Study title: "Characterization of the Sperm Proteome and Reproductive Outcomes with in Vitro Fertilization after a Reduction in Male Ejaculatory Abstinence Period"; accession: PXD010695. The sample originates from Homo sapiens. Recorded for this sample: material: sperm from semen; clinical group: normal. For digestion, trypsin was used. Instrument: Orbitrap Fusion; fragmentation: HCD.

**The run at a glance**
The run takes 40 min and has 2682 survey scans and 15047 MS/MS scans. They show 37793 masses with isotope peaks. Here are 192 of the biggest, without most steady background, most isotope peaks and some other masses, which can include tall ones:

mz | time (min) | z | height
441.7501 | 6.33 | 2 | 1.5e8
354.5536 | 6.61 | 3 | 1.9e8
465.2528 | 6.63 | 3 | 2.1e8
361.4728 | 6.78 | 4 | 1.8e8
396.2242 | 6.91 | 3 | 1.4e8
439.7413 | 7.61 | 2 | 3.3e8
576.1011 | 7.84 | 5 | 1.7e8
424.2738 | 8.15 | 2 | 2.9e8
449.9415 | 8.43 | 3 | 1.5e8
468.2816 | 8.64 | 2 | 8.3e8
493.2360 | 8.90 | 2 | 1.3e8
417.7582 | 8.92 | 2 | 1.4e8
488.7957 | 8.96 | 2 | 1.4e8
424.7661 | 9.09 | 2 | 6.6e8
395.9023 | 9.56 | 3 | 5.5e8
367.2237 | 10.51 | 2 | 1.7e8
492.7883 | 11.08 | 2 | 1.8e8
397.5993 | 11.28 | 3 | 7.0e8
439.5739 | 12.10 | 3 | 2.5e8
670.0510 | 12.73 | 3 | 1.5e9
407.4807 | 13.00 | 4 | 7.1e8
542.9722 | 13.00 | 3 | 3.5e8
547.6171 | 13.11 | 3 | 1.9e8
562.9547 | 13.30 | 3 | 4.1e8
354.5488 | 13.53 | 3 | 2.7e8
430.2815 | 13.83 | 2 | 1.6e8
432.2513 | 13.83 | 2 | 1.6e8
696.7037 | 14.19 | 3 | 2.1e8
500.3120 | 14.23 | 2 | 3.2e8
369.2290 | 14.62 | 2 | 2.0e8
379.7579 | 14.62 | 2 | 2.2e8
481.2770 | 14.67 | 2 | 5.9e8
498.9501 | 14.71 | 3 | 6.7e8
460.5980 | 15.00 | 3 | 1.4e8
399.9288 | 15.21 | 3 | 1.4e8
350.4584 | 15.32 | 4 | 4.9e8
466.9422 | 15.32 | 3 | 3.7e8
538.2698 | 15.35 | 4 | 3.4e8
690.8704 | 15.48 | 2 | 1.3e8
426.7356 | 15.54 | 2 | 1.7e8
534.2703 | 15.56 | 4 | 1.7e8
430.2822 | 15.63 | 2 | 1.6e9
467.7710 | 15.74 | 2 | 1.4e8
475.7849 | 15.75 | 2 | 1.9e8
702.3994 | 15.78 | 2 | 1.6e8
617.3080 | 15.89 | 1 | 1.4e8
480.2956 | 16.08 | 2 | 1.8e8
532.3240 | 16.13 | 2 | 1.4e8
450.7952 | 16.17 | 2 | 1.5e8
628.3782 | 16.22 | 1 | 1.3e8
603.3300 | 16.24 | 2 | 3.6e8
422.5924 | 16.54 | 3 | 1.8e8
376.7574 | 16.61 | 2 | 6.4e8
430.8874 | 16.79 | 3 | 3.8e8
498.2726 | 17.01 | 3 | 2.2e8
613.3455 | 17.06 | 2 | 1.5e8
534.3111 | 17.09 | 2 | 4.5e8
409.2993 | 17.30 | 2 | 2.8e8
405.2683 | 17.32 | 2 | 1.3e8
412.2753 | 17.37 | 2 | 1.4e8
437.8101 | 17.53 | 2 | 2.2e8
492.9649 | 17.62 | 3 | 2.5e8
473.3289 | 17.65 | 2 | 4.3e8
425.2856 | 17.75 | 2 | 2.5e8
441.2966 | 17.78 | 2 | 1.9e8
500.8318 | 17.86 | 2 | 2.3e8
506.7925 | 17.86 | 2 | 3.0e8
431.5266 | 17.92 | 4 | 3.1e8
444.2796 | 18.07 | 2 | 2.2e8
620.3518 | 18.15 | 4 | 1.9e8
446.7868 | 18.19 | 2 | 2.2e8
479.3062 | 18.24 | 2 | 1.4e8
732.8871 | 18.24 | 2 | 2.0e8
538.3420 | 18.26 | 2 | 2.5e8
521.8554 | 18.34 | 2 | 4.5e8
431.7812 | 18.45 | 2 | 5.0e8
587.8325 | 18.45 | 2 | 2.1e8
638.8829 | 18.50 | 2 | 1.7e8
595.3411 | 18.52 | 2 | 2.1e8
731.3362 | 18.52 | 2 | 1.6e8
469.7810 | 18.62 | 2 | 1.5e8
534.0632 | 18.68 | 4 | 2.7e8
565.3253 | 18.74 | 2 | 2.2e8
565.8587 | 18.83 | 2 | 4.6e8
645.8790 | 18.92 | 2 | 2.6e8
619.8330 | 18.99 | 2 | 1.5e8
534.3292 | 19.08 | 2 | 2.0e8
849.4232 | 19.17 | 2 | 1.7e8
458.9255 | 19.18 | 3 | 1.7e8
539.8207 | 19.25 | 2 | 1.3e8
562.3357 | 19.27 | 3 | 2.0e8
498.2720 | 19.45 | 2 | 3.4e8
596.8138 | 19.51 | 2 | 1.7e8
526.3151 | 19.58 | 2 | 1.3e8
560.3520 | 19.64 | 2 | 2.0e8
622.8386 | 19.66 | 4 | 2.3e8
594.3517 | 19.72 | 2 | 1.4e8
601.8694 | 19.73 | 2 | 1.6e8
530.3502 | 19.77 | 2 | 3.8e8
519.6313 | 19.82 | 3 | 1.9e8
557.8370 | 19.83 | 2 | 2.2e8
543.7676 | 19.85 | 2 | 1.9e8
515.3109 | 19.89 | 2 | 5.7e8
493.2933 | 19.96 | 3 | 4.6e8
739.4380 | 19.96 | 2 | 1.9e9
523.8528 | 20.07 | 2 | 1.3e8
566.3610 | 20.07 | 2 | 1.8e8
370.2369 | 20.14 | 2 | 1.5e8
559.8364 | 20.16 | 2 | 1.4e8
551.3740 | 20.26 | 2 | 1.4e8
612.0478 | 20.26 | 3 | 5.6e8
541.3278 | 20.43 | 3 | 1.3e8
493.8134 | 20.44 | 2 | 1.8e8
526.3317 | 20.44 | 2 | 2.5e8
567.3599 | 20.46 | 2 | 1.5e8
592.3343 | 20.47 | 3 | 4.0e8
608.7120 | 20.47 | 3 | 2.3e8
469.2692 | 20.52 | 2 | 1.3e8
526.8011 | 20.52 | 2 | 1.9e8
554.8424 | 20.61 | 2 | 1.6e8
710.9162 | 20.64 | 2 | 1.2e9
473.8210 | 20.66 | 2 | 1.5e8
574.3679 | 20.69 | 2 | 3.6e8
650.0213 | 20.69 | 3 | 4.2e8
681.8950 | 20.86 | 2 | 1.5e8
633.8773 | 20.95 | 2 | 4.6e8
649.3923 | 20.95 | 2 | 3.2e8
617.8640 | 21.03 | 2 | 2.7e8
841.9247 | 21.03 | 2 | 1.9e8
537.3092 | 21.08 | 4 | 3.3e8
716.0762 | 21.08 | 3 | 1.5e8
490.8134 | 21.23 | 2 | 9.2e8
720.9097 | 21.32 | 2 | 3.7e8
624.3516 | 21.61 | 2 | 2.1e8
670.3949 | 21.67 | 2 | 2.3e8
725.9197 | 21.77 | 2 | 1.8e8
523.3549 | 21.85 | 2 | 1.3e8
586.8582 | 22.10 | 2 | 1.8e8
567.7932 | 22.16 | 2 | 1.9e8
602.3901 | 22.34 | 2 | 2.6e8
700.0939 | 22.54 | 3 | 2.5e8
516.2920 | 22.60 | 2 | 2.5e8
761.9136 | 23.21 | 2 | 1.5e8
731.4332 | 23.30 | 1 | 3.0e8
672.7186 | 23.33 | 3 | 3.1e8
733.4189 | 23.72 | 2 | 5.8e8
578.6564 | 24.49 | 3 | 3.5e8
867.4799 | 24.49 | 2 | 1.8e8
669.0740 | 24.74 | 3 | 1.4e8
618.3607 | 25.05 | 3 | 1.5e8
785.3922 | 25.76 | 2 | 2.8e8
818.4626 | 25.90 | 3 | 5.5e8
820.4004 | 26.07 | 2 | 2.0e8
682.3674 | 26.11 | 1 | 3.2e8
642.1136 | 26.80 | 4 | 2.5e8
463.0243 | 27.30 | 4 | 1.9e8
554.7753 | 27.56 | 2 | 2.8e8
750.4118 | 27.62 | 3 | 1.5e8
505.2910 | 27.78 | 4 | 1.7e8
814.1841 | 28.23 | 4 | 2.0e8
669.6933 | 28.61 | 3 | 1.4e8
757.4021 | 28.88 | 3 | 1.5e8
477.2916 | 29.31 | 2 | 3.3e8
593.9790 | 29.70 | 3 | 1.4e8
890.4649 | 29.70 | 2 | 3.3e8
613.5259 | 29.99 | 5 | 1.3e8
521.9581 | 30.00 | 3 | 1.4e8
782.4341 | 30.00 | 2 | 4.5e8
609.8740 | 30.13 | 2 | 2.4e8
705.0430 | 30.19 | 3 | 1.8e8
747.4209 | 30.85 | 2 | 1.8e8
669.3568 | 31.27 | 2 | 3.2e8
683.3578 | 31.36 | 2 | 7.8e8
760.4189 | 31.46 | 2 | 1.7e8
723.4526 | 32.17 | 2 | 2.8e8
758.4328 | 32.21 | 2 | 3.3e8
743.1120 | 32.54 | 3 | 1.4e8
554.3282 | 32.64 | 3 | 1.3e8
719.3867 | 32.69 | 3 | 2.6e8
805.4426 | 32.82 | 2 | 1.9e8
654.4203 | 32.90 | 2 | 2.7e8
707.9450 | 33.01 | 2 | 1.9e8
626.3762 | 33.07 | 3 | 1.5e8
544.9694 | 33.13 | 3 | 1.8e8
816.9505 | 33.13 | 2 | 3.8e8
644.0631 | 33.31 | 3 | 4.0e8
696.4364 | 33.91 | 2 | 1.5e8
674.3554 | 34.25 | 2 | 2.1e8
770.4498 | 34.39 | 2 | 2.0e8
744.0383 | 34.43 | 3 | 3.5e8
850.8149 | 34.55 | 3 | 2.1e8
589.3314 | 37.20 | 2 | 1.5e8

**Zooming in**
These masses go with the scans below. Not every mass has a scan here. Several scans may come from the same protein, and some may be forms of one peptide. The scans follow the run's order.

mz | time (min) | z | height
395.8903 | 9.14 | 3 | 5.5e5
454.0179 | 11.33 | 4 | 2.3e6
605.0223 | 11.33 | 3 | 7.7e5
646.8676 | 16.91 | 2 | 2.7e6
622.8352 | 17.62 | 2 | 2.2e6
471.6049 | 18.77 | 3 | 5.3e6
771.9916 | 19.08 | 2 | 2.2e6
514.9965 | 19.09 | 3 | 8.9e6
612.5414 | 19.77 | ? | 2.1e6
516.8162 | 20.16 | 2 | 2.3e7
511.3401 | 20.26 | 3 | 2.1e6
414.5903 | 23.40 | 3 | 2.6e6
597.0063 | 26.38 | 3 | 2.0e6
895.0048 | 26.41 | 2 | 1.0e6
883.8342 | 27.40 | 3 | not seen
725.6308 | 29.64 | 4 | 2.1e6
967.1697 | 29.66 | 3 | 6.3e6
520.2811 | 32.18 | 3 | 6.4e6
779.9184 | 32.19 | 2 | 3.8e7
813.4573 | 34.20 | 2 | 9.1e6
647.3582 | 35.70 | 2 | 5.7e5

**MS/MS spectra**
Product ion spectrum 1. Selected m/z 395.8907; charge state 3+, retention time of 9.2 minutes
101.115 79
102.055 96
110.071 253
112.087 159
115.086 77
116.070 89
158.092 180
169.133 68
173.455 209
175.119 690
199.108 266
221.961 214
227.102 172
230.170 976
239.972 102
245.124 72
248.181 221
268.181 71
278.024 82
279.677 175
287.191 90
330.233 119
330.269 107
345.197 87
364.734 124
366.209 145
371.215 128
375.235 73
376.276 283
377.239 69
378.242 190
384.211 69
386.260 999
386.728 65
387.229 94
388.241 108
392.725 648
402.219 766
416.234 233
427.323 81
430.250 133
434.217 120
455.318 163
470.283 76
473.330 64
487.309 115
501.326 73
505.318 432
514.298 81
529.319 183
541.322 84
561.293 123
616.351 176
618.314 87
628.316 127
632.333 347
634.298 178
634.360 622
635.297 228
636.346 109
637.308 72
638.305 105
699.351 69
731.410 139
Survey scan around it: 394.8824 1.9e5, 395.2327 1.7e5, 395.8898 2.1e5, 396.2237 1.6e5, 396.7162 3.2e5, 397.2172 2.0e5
Plausible peptides:
* [TMT6plex]-GDPEAVGRR [secure, 99%]
Peak assignments:
102.055 imm. E
112.087 imm. R-NH3
158.092 y1-NH3+
175.119 y1+
230.170 intact tag
279.677 y5++
287.191 b1+
371.215 y3-NH3+
384.211 b2-H2O+
388.241 y3+
392.725 y7++
402.219 b2+
470.283 y4-NH3+
487.309 y4+
541.322 y5-NH3+
628.316 b4+
699.351 b5+

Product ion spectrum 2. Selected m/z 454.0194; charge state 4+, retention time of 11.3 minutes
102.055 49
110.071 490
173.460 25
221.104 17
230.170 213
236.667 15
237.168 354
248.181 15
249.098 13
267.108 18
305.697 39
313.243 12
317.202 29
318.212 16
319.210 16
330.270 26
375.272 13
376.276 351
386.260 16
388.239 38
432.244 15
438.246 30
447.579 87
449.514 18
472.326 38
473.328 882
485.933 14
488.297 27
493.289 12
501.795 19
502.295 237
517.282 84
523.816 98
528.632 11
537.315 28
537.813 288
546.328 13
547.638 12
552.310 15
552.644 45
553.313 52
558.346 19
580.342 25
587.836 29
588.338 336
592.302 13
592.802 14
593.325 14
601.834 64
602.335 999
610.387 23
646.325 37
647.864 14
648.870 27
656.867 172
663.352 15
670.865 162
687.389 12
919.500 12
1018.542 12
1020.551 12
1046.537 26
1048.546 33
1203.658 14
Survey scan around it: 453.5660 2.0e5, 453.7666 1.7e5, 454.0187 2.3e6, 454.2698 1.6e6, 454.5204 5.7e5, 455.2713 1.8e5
Plausible peptides:
* [TMT6plex]-SAEEK[TMT6plex]AEHPK[TMT6plex] [probable, 90%]
Peak assignments:
102.055 imm. E
110.071 imm. H
230.170 intact tag
237.168 y2++
249.098 EH-H2O internal
267.108 EH internal
305.697 y3++
317.202 b1+
376.276 y1+
388.239 b2+
447.579 b8+++
449.514 p-H2O++++
473.328 y2+
493.289 b5-H2O++
502.295 b5++
517.282 b3+
537.813 b6++
558.346 EK[TMT6plex]A internal
593.325 b7-H2O++
602.335 b7++
610.387 y3+
646.325 b4+
670.865 b8++
687.389 AEEK[TMT6plex] internal
1203.658 b7+

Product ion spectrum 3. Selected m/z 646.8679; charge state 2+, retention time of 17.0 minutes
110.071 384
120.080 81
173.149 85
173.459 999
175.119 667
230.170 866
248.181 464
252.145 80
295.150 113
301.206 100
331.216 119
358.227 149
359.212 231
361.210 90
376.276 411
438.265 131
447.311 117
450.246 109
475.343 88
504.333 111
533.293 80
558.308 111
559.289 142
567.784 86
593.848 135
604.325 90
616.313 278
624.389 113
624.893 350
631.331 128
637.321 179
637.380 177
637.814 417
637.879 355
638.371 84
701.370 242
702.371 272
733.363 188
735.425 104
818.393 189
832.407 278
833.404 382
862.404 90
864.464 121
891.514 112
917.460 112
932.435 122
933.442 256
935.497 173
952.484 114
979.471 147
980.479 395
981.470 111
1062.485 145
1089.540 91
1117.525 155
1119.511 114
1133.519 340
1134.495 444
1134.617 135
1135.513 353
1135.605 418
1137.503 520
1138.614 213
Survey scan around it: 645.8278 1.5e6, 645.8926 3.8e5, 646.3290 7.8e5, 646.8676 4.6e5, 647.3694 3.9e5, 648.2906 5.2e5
Plausible peptides:
* [TMT6plex]-QAEMEVK[TMT6plex] [probable, 90%]
Peak assignments:
230.170 intact tag
358.227 b1+
359.212 y4-H2O++
376.276 y1+
475.343 y2+
558.308 b3+
735.425 y4+
818.393 b5+
864.464 y5+
917.460 b6+
935.497 y6+
Likely co-fragmented peptide: [TMT6plex]-EAEAAMFHR [z=2] - y1+ 175.119, b3+ 559.289, b6+ 832.407, y8+ 932.435, b7+ 979.471

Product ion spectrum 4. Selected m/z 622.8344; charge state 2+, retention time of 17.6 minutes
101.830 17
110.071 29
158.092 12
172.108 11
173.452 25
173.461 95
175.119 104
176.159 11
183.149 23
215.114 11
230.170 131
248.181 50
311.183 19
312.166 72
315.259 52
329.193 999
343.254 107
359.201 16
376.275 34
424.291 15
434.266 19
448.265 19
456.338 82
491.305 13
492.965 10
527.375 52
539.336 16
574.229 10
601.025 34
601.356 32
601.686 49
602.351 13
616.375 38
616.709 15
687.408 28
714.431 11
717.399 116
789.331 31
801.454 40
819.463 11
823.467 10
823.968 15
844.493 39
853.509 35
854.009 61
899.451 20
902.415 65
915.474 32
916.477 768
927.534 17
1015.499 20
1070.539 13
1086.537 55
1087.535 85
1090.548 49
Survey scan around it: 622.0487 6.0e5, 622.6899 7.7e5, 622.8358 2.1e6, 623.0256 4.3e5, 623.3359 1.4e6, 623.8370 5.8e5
Plausible peptides:
* [TMT6plex]-ILAC[Carbamidomethyl]NDPGR [secure, 99%]
Peak assignments:
158.092 y1-NH3+
175.119 y1+
215.114 y2-NH3+
230.170 intact tag
311.183 y3-H2O+
312.166 y3-NH3+
315.259 a1+
329.193 y3+
343.254 b1+
456.338 b2+
527.375 b3+
687.408 b4+
789.331 y7+
801.454 b5+
899.451 b6-NH3+
902.415 y8+
916.477 b6+

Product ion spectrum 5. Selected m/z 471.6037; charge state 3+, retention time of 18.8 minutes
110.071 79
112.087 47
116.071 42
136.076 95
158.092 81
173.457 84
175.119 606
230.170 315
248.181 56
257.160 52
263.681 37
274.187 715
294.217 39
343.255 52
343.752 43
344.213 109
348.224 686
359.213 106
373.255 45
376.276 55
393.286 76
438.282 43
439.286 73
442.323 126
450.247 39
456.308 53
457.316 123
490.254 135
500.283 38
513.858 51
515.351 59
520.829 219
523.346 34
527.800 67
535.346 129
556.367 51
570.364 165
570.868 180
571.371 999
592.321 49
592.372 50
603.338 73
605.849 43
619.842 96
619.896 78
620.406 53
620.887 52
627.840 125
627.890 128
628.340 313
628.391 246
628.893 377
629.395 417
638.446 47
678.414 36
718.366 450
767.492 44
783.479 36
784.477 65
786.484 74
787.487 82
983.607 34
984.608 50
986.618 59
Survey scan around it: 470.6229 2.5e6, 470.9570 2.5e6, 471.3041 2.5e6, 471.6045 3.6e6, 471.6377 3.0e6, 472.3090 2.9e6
Plausible peptides:
* [TMT6plex]-EMLDYK[TMT6plex]R [probable, 85%]
* anything else [outside chance, 15%]
Peak assignments:
112.087 imm. R-NH3
136.076 imm. Y
158.092 y1-NH3+
175.119 y1+
230.170 intact tag
348.224 y3++
359.213 b1+
490.254 b2+
515.351 y2-NH3+
527.800 y6++
603.338 b3+
619.842 b6++
678.414 y3-NH3+
718.366 b4+

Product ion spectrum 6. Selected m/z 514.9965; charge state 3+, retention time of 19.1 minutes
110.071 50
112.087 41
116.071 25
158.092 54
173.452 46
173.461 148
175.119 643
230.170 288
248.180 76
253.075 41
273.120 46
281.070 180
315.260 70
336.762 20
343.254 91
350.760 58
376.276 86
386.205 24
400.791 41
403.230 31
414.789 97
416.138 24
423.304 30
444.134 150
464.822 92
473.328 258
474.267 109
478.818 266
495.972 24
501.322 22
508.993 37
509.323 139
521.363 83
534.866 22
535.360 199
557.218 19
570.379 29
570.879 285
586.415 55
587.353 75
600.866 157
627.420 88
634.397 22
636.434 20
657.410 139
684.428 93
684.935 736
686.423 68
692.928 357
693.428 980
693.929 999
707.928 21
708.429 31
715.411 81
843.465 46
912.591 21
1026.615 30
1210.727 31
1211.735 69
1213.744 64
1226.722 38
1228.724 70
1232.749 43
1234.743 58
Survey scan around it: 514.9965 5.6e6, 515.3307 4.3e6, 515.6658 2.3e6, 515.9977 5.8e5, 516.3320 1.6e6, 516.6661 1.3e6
Plausible peptides:
* [TMT6plex]-IK[TMT6plex]QQIALDR [secure, 99%]
Peak assignments:
112.087 imm. R-NH3
158.092 y1-NH3+
175.119 y1+
230.170 intact tag
273.120 y2-NH3+
315.260 a1+
343.254 b1+
350.760 b2++
386.205 y3-NH3+
403.230 y3+
414.789 b3++
474.267 y4+
478.818 b4++
508.993 p-H2O+++
509.323 p-NH3+++
535.360 b5++
570.879 b6++
587.353 y5+
600.866 y8++
627.420 b7++
684.935 b8++
715.411 y6+
843.465 y7+

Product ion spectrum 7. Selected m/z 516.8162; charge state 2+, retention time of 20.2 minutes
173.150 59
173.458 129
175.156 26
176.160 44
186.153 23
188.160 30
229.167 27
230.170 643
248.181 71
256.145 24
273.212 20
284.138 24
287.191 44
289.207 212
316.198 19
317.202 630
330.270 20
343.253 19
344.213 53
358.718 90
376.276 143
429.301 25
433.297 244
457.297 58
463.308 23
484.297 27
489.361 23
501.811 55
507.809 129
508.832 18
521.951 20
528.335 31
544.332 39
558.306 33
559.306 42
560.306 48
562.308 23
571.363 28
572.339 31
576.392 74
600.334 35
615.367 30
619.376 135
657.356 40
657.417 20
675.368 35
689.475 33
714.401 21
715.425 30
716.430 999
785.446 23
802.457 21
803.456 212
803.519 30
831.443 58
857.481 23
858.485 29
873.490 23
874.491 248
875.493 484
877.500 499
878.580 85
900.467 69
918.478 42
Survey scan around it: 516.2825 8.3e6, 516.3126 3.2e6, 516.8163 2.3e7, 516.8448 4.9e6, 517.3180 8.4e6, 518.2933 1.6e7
Plausible peptides: unknown

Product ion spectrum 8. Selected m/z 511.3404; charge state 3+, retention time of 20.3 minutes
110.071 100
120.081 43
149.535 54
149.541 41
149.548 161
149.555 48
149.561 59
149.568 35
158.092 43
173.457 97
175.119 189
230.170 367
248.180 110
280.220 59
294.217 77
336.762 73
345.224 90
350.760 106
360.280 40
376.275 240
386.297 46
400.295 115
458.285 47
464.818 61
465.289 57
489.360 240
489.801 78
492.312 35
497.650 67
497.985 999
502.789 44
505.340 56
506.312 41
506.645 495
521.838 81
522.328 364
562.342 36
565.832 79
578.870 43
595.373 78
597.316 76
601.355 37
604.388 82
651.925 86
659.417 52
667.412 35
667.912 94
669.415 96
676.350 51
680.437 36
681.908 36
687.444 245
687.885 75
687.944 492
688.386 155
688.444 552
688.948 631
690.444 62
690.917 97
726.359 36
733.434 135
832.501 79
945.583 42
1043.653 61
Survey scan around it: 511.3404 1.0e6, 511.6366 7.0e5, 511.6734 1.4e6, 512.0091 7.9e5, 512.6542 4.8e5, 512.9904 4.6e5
Plausible peptides:
* [TMT6plex]-K[TMT6plex]IVEDIK[TMT6plex] [secure, 99%]
Peak assignments:
230.170 intact tag
294.217 b1++
350.760 b2++
376.275 y1+
400.295 b3++
464.818 b4++
489.360 y2+
505.340 p-H2O+++
522.328 b5++
578.870 b6++
604.388 y3+
733.434 y4+
832.501 y5+
945.583 y6+
1043.653 b5+

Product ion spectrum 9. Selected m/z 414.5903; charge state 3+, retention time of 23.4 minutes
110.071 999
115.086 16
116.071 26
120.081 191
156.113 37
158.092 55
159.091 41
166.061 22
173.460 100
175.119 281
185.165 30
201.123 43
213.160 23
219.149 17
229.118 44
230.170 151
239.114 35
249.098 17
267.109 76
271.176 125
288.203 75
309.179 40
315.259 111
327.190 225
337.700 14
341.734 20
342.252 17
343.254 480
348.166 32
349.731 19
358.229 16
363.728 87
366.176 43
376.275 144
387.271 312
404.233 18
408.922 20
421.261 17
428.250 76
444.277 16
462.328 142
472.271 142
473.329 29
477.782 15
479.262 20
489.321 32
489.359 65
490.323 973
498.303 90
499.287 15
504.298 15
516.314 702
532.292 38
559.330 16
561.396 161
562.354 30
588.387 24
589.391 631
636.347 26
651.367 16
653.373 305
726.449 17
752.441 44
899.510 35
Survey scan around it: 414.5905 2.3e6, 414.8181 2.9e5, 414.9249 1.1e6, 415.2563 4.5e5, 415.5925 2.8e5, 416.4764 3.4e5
Plausible peptides:
* [TMT6plex]-LFVHEVLR [secure, 99%]
Peak assignments:
110.071 imm. H
120.081 imm. F
158.092 y1-NH3+
175.119 y1+
185.165 VL-CO internal
201.123 EV-CO internal
213.160 VL internal
229.118 EV internal
230.170 intact tag
239.114 HE-CO internal
249.098 HE-H2O internal
267.109 HE internal
271.176 y2-NH3+
288.203 y2+
315.259 a1+
327.190 y5++
343.254 b1+
348.166 VHE-H2O internal
363.728 b4++
366.176 VHE internal
387.271 y3+
428.250 b5++
462.328 a2+
477.782 b6++
479.262 HEVL internal
490.323 b2+
498.303 y4-H2O+
499.287 y4-NH3+
516.314 y4+
561.396 a3+
589.391 b3+
636.347 y5-NH3+
653.373 y5+
726.449 b4+
752.441 y6+
899.510 y7+

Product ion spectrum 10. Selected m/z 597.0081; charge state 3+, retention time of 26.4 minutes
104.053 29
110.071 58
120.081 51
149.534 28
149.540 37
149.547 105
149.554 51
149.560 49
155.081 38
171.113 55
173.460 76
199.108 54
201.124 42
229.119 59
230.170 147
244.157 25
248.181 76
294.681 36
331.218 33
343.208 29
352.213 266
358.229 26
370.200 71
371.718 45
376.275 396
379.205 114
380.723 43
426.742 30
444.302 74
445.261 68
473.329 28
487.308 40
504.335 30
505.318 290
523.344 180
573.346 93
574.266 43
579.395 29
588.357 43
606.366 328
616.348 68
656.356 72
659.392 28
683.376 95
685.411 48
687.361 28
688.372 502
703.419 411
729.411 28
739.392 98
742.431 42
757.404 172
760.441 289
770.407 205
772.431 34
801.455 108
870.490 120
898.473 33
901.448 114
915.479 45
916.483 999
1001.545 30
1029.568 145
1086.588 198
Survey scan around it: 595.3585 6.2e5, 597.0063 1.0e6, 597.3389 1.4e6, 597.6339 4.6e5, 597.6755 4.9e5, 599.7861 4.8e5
Plausible peptides:
* [TMT6plex]-TLEDIDLGPTEK[TMT6plex] [probable, 90%]
Peak assignments:
155.081 GP internal
171.113 LG internal
199.108 PT internal
201.124 DI-CO internal
229.119 DI internal
230.170 intact tag
244.157 y2-H2O++
294.681 y3-H2O++
331.218 b1+
343.208 y4-H2O++
352.213 y4++
371.718 y5-H2O++
376.275 y1+
380.723 y5++
444.302 b2+
487.308 y2-H2O+
505.318 y2+
573.346 b3+
588.357 y3-H2O+
606.366 y3+
685.411 y4-H2O+
688.372 b4+
703.419 y4+
742.431 y5-H2O+
760.441 y5+
801.455 b5+
898.473 b6-H2O+
916.483 b6+
1029.568 b7+
1086.588 b8+

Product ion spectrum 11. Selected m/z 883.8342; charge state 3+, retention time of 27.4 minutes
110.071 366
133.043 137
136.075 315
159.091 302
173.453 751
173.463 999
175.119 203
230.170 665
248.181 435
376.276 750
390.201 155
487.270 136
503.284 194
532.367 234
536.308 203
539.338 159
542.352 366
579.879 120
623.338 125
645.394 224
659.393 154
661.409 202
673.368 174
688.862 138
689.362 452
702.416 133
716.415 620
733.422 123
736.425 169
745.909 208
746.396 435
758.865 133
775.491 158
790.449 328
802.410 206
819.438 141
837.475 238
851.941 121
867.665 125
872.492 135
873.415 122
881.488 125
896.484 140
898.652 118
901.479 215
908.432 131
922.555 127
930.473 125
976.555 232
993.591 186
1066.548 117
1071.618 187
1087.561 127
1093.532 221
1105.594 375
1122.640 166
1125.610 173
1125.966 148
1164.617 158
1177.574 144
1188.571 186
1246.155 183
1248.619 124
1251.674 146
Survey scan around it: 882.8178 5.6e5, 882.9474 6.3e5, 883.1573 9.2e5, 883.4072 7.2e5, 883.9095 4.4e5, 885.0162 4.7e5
Plausible peptides:
* [TMT6plex]-K[TMT6plex]VVLMQC[Carbamidomethyl]NIESVEEGVK[TMT6plex] [secure, 99%]
Peak assignments:
133.043 imm. C(cam)
230.170 intact tag
376.276 y1+
532.367 y3+
659.393 b7++
661.409 y4+
716.415 b8++
790.449 y5+
837.475 b10++
872.492 y6-NH3+
898.652 b4+
976.555 y7+
1105.594 y8+

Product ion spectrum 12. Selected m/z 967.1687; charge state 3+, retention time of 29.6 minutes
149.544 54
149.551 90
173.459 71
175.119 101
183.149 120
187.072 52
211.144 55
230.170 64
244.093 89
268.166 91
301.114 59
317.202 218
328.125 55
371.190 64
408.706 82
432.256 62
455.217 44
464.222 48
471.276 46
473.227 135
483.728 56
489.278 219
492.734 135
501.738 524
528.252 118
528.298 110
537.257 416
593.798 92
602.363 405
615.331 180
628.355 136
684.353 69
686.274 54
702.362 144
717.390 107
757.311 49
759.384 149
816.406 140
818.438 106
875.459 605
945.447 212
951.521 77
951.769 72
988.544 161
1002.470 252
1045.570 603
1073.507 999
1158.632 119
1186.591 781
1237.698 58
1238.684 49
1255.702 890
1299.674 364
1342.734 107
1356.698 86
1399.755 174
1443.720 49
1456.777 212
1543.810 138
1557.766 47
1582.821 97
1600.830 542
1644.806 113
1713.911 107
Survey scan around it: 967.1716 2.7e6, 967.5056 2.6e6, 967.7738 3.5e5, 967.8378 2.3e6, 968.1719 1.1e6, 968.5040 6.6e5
Plausible peptides:
* [TMT6plex]-SPGGSSGGEGALIGSGGSPLGLGTDIGGSIR [secure, 99%]
Peak assignments:
175.119 y1+
183.149 PL-CO internal
187.072 GE internal
211.144 PL internal
230.170 intact tag
244.093 GGE internal
268.166 PLG internal
301.114 GGEG internal
317.202 b1+
371.190 EGAL internal
432.256 y4+
471.276 b3+
489.278 y5+
528.298 b4+
602.363 y6+
615.331 b5+
628.355 y13++
684.353 b6-H2O+
702.362 b6+
717.390 y7+
759.384 b7+
816.406 b8+
818.438 y8+
875.459 y9+
945.447 b9+
988.544 y10+
1002.470 b10+
1045.570 y11+
1073.507 b11+
1186.591 b12+
1237.698 y13-H2O+
1238.684 y13-NH3+
1255.702 y13+
1299.674 b13+
1342.734 y14+
1356.698 b14+
1399.755 y15+
1443.720 b15+
1456.777 y16+
1543.810 y17+
1557.766 b17+
1582.821 y18-H2O+
1600.830 y18+
1644.806 b18+
1713.911 y19+

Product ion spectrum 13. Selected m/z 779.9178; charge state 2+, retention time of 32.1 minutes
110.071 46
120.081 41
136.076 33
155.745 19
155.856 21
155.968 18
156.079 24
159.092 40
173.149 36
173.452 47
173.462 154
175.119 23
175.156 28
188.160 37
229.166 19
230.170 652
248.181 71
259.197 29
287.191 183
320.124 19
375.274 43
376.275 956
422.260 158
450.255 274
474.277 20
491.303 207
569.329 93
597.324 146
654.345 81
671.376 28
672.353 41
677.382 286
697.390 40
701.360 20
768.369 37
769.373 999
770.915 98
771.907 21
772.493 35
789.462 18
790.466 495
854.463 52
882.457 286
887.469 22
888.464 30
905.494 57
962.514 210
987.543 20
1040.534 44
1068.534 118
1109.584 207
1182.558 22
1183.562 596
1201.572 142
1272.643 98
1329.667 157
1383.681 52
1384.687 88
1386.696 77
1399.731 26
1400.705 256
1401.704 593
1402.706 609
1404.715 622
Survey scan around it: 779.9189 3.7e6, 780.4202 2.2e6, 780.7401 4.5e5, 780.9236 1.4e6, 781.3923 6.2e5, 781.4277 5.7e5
Plausible peptides:
* [TMT6plex]-GYFGDIWDK[TMT6plex] [secure, 99%]
Peak assignments:
120.081 imm. F
136.076 imm. Y
159.092 imm. W
230.170 intact tag
259.197 a1+
287.191 b1+
320.124 FGD internal
376.275 y1+
422.260 a2+
450.255 b2+
474.277 y2-NH3+
491.303 y2+
569.329 a3+
597.324 b3+
654.345 b4+
677.382 y3+
769.373 b5+
770.915 p-H2O++
790.466 y4+
854.463 a6+
882.457 b6+
888.464 y5-NH3+
905.494 y5+
962.514 y6+
1040.534 a7+
1068.534 b7+
1109.584 y7+
1183.562 b8+
1272.643 y8+

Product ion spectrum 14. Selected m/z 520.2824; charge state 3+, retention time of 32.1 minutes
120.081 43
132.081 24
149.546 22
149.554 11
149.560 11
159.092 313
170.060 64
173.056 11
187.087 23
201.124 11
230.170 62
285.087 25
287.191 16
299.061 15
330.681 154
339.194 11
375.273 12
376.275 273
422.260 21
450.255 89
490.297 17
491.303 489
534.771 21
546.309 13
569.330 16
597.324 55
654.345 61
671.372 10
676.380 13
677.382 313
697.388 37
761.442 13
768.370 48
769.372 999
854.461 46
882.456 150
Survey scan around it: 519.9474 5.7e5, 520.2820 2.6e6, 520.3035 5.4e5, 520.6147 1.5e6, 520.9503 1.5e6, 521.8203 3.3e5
Same neutral mass as scan 13, at another charge and at about the same time. Shared peaks include that scan's b2+, b3+, b4+, b5+, b6+, y1+, y2+ and y3+.
Plausible peptides:
* [TMT6plex]-GYFGDIWDK[TMT6plex] [secure, 99%]
Peak assignments:
120.081 imm. F
159.092 imm. W
173.056 GD internal
230.170 intact tag
287.191 b1+
330.681 y3-NH3++
339.194 y3++
376.275 y1+
422.260 a2+
450.255 b2+
491.303 y2+
569.330 a3+
597.324 b3+
654.345 b4+
677.382 y3+
769.372 b5+
854.461 a6+
882.456 b6+

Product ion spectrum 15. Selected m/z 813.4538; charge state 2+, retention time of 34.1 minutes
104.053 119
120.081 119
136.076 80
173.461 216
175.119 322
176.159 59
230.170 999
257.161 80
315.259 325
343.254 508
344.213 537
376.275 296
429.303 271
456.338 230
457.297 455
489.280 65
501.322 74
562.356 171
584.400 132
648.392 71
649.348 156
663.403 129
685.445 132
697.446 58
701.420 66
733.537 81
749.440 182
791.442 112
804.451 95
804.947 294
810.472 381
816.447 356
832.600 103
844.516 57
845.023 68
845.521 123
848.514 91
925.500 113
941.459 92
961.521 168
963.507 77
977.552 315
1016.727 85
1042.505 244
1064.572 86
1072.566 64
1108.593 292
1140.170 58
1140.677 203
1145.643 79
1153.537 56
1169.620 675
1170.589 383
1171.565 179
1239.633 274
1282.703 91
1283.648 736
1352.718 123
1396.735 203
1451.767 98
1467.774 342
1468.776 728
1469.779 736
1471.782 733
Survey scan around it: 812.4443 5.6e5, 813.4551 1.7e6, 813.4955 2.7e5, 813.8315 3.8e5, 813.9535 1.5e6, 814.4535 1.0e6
Plausible peptides:
* [TMT6plex]-IIQTYEMMIVR [secure, 99%]
Peak assignments:
104.053 imm. M
136.076 imm. Y
175.119 y1+
230.170 intact tag
257.161 y2-NH3+
315.259 a1+
343.254 b1+
456.338 b2+
584.400 b3+
649.348 y5+
685.445 b4+
804.451 p-H2O++
848.514 b5+
941.459 y7+
977.552 b6+
1042.505 y8+
1108.593 b7+
1153.537 y9-NH3+
1239.633 b8+
1283.648 y10+
1352.718 b9+

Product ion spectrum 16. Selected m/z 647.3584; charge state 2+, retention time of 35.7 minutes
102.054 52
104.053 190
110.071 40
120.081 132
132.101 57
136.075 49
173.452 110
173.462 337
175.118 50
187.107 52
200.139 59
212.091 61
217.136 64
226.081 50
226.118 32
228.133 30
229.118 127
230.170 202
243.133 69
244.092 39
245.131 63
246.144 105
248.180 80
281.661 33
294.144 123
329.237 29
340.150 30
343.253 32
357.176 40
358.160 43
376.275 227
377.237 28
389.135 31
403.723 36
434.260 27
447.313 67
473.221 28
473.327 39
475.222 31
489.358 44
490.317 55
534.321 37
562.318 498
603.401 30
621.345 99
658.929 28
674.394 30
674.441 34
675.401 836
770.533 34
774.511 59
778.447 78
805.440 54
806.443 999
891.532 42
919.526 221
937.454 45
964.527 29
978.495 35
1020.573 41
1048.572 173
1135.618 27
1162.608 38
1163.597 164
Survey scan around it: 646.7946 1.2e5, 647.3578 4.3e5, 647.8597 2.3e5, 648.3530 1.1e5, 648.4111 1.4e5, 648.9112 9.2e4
Plausible peptides:
* [TMT6plex]-FGQIMIENL [secure, 99%]
Peak assignments:
102.054 imm. E
104.053 imm. M
120.081 imm. F
132.101 y1+
217.136 IM-CO internal
226.081 EN-H2O internal
228.133 y2-H2O+
229.118 y2-NH3+
230.170 intact tag
243.133 IE internal
244.092 EN internal
245.131 IM internal
246.144 y2+
357.176 y3-H2O+
358.160 y3-NH3+
377.237 b1+
434.260 b2+
534.321 a3+
562.318 b3+
675.401 b4+
778.447 a5+
806.443 b5+
891.532 a6+
919.526 b6+
1020.573 a7+
1048.572 b7+
1162.608 b8+

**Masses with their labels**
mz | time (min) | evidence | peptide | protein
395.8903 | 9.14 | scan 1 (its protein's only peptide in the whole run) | [TMT6plex]-GDPEAVGRR | C1orf202 (rests on one peptide)
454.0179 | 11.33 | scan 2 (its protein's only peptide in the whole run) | [TMT6plex]-SAEEK[TMT6plex]AEHPK[TMT6plex] | TEX44 (rests on one peptide)
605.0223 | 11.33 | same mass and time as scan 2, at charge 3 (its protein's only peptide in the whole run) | [TMT6plex]-SAEEK[TMT6plex]AEHPK[TMT6plex] | TEX44 (rests on one peptide)
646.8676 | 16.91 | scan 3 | [TMT6plex]-QAEMEVK[TMT6plex] | UBXN4
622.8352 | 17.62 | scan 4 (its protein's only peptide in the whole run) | [TMT6plex]-ILAC[Carbamidomethyl]NDPGR | TBC1D24 (rests on one peptide)
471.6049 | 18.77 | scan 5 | [TMT6plex]-EMLDYK[TMT6plex]R | UBXN4
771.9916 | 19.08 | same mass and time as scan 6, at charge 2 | [TMT6plex]-IK[TMT6plex]QQIALDR | UBXN4
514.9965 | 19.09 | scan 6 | [TMT6plex]-IK[TMT6plex]QQIALDR | UBXN4
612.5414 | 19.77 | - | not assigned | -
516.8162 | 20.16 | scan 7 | not assigned | -
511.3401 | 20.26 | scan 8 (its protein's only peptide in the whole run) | [TMT6plex]-K[TMT6plex]IVEDIK[TMT6plex] | ACTRT3 (rests on one peptide)
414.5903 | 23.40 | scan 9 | [TMT6plex]-LFVHEVLR | DNAH12
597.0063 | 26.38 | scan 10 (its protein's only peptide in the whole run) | [TMT6plex]-TLEDIDLGPTEK[TMT6plex] | CLYBL (rests on one peptide)
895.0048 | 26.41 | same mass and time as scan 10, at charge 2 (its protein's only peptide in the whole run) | [TMT6plex]-TLEDIDLGPTEK[TMT6plex] | CLYBL (rests on one peptide)
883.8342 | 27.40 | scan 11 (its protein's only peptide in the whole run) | [TMT6plex]-K[TMT6plex]VVLMQC[Carbamidomethyl]NIESVEEGVK[TMT6plex] | NRBP1 (rests on one peptide)
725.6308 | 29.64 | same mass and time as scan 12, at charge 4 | [TMT6plex]-SPGGSSGGEGALIGSGGSPLGLGTDIGGSIR | FAAH
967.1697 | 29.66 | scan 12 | [TMT6plex]-SPGGSSGGEGALIGSGGSPLGLGTDIGGSIR | FAAH
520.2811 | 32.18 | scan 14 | [TMT6plex]-GYFGDIWDK[TMT6plex] | FAAH
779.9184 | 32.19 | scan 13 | [TMT6plex]-GYFGDIWDK[TMT6plex] | FAAH
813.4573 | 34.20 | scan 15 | [TMT6plex]-IIQTYEMMIVR | DNAH12
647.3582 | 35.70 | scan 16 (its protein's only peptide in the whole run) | [TMT6plex]-FGQIMIENL | LCMT1 (rests on one peptide)

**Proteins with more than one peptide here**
- Scans 3, 5 and 6: 3 peptides of UBX domain-containing protein 4 (UBXN4, Q92575). These scans cover residues 234-240, 268-276 and 302-308 of its 508 residues.
- Scans 9 and 15: 2 peptides of Dynein axonemal heavy chain 12 (DNAH12, Q6ZR08). These scans cover residues 1517-1527 and 2122-2129 of its 3092 residues.
- Scans 12, 13 and 14: 2 peptides of Fatty-acid amide hydrolase 1 (FAAH, O00519). These scans cover residues 213-243 and 525-533 of its 579 residues.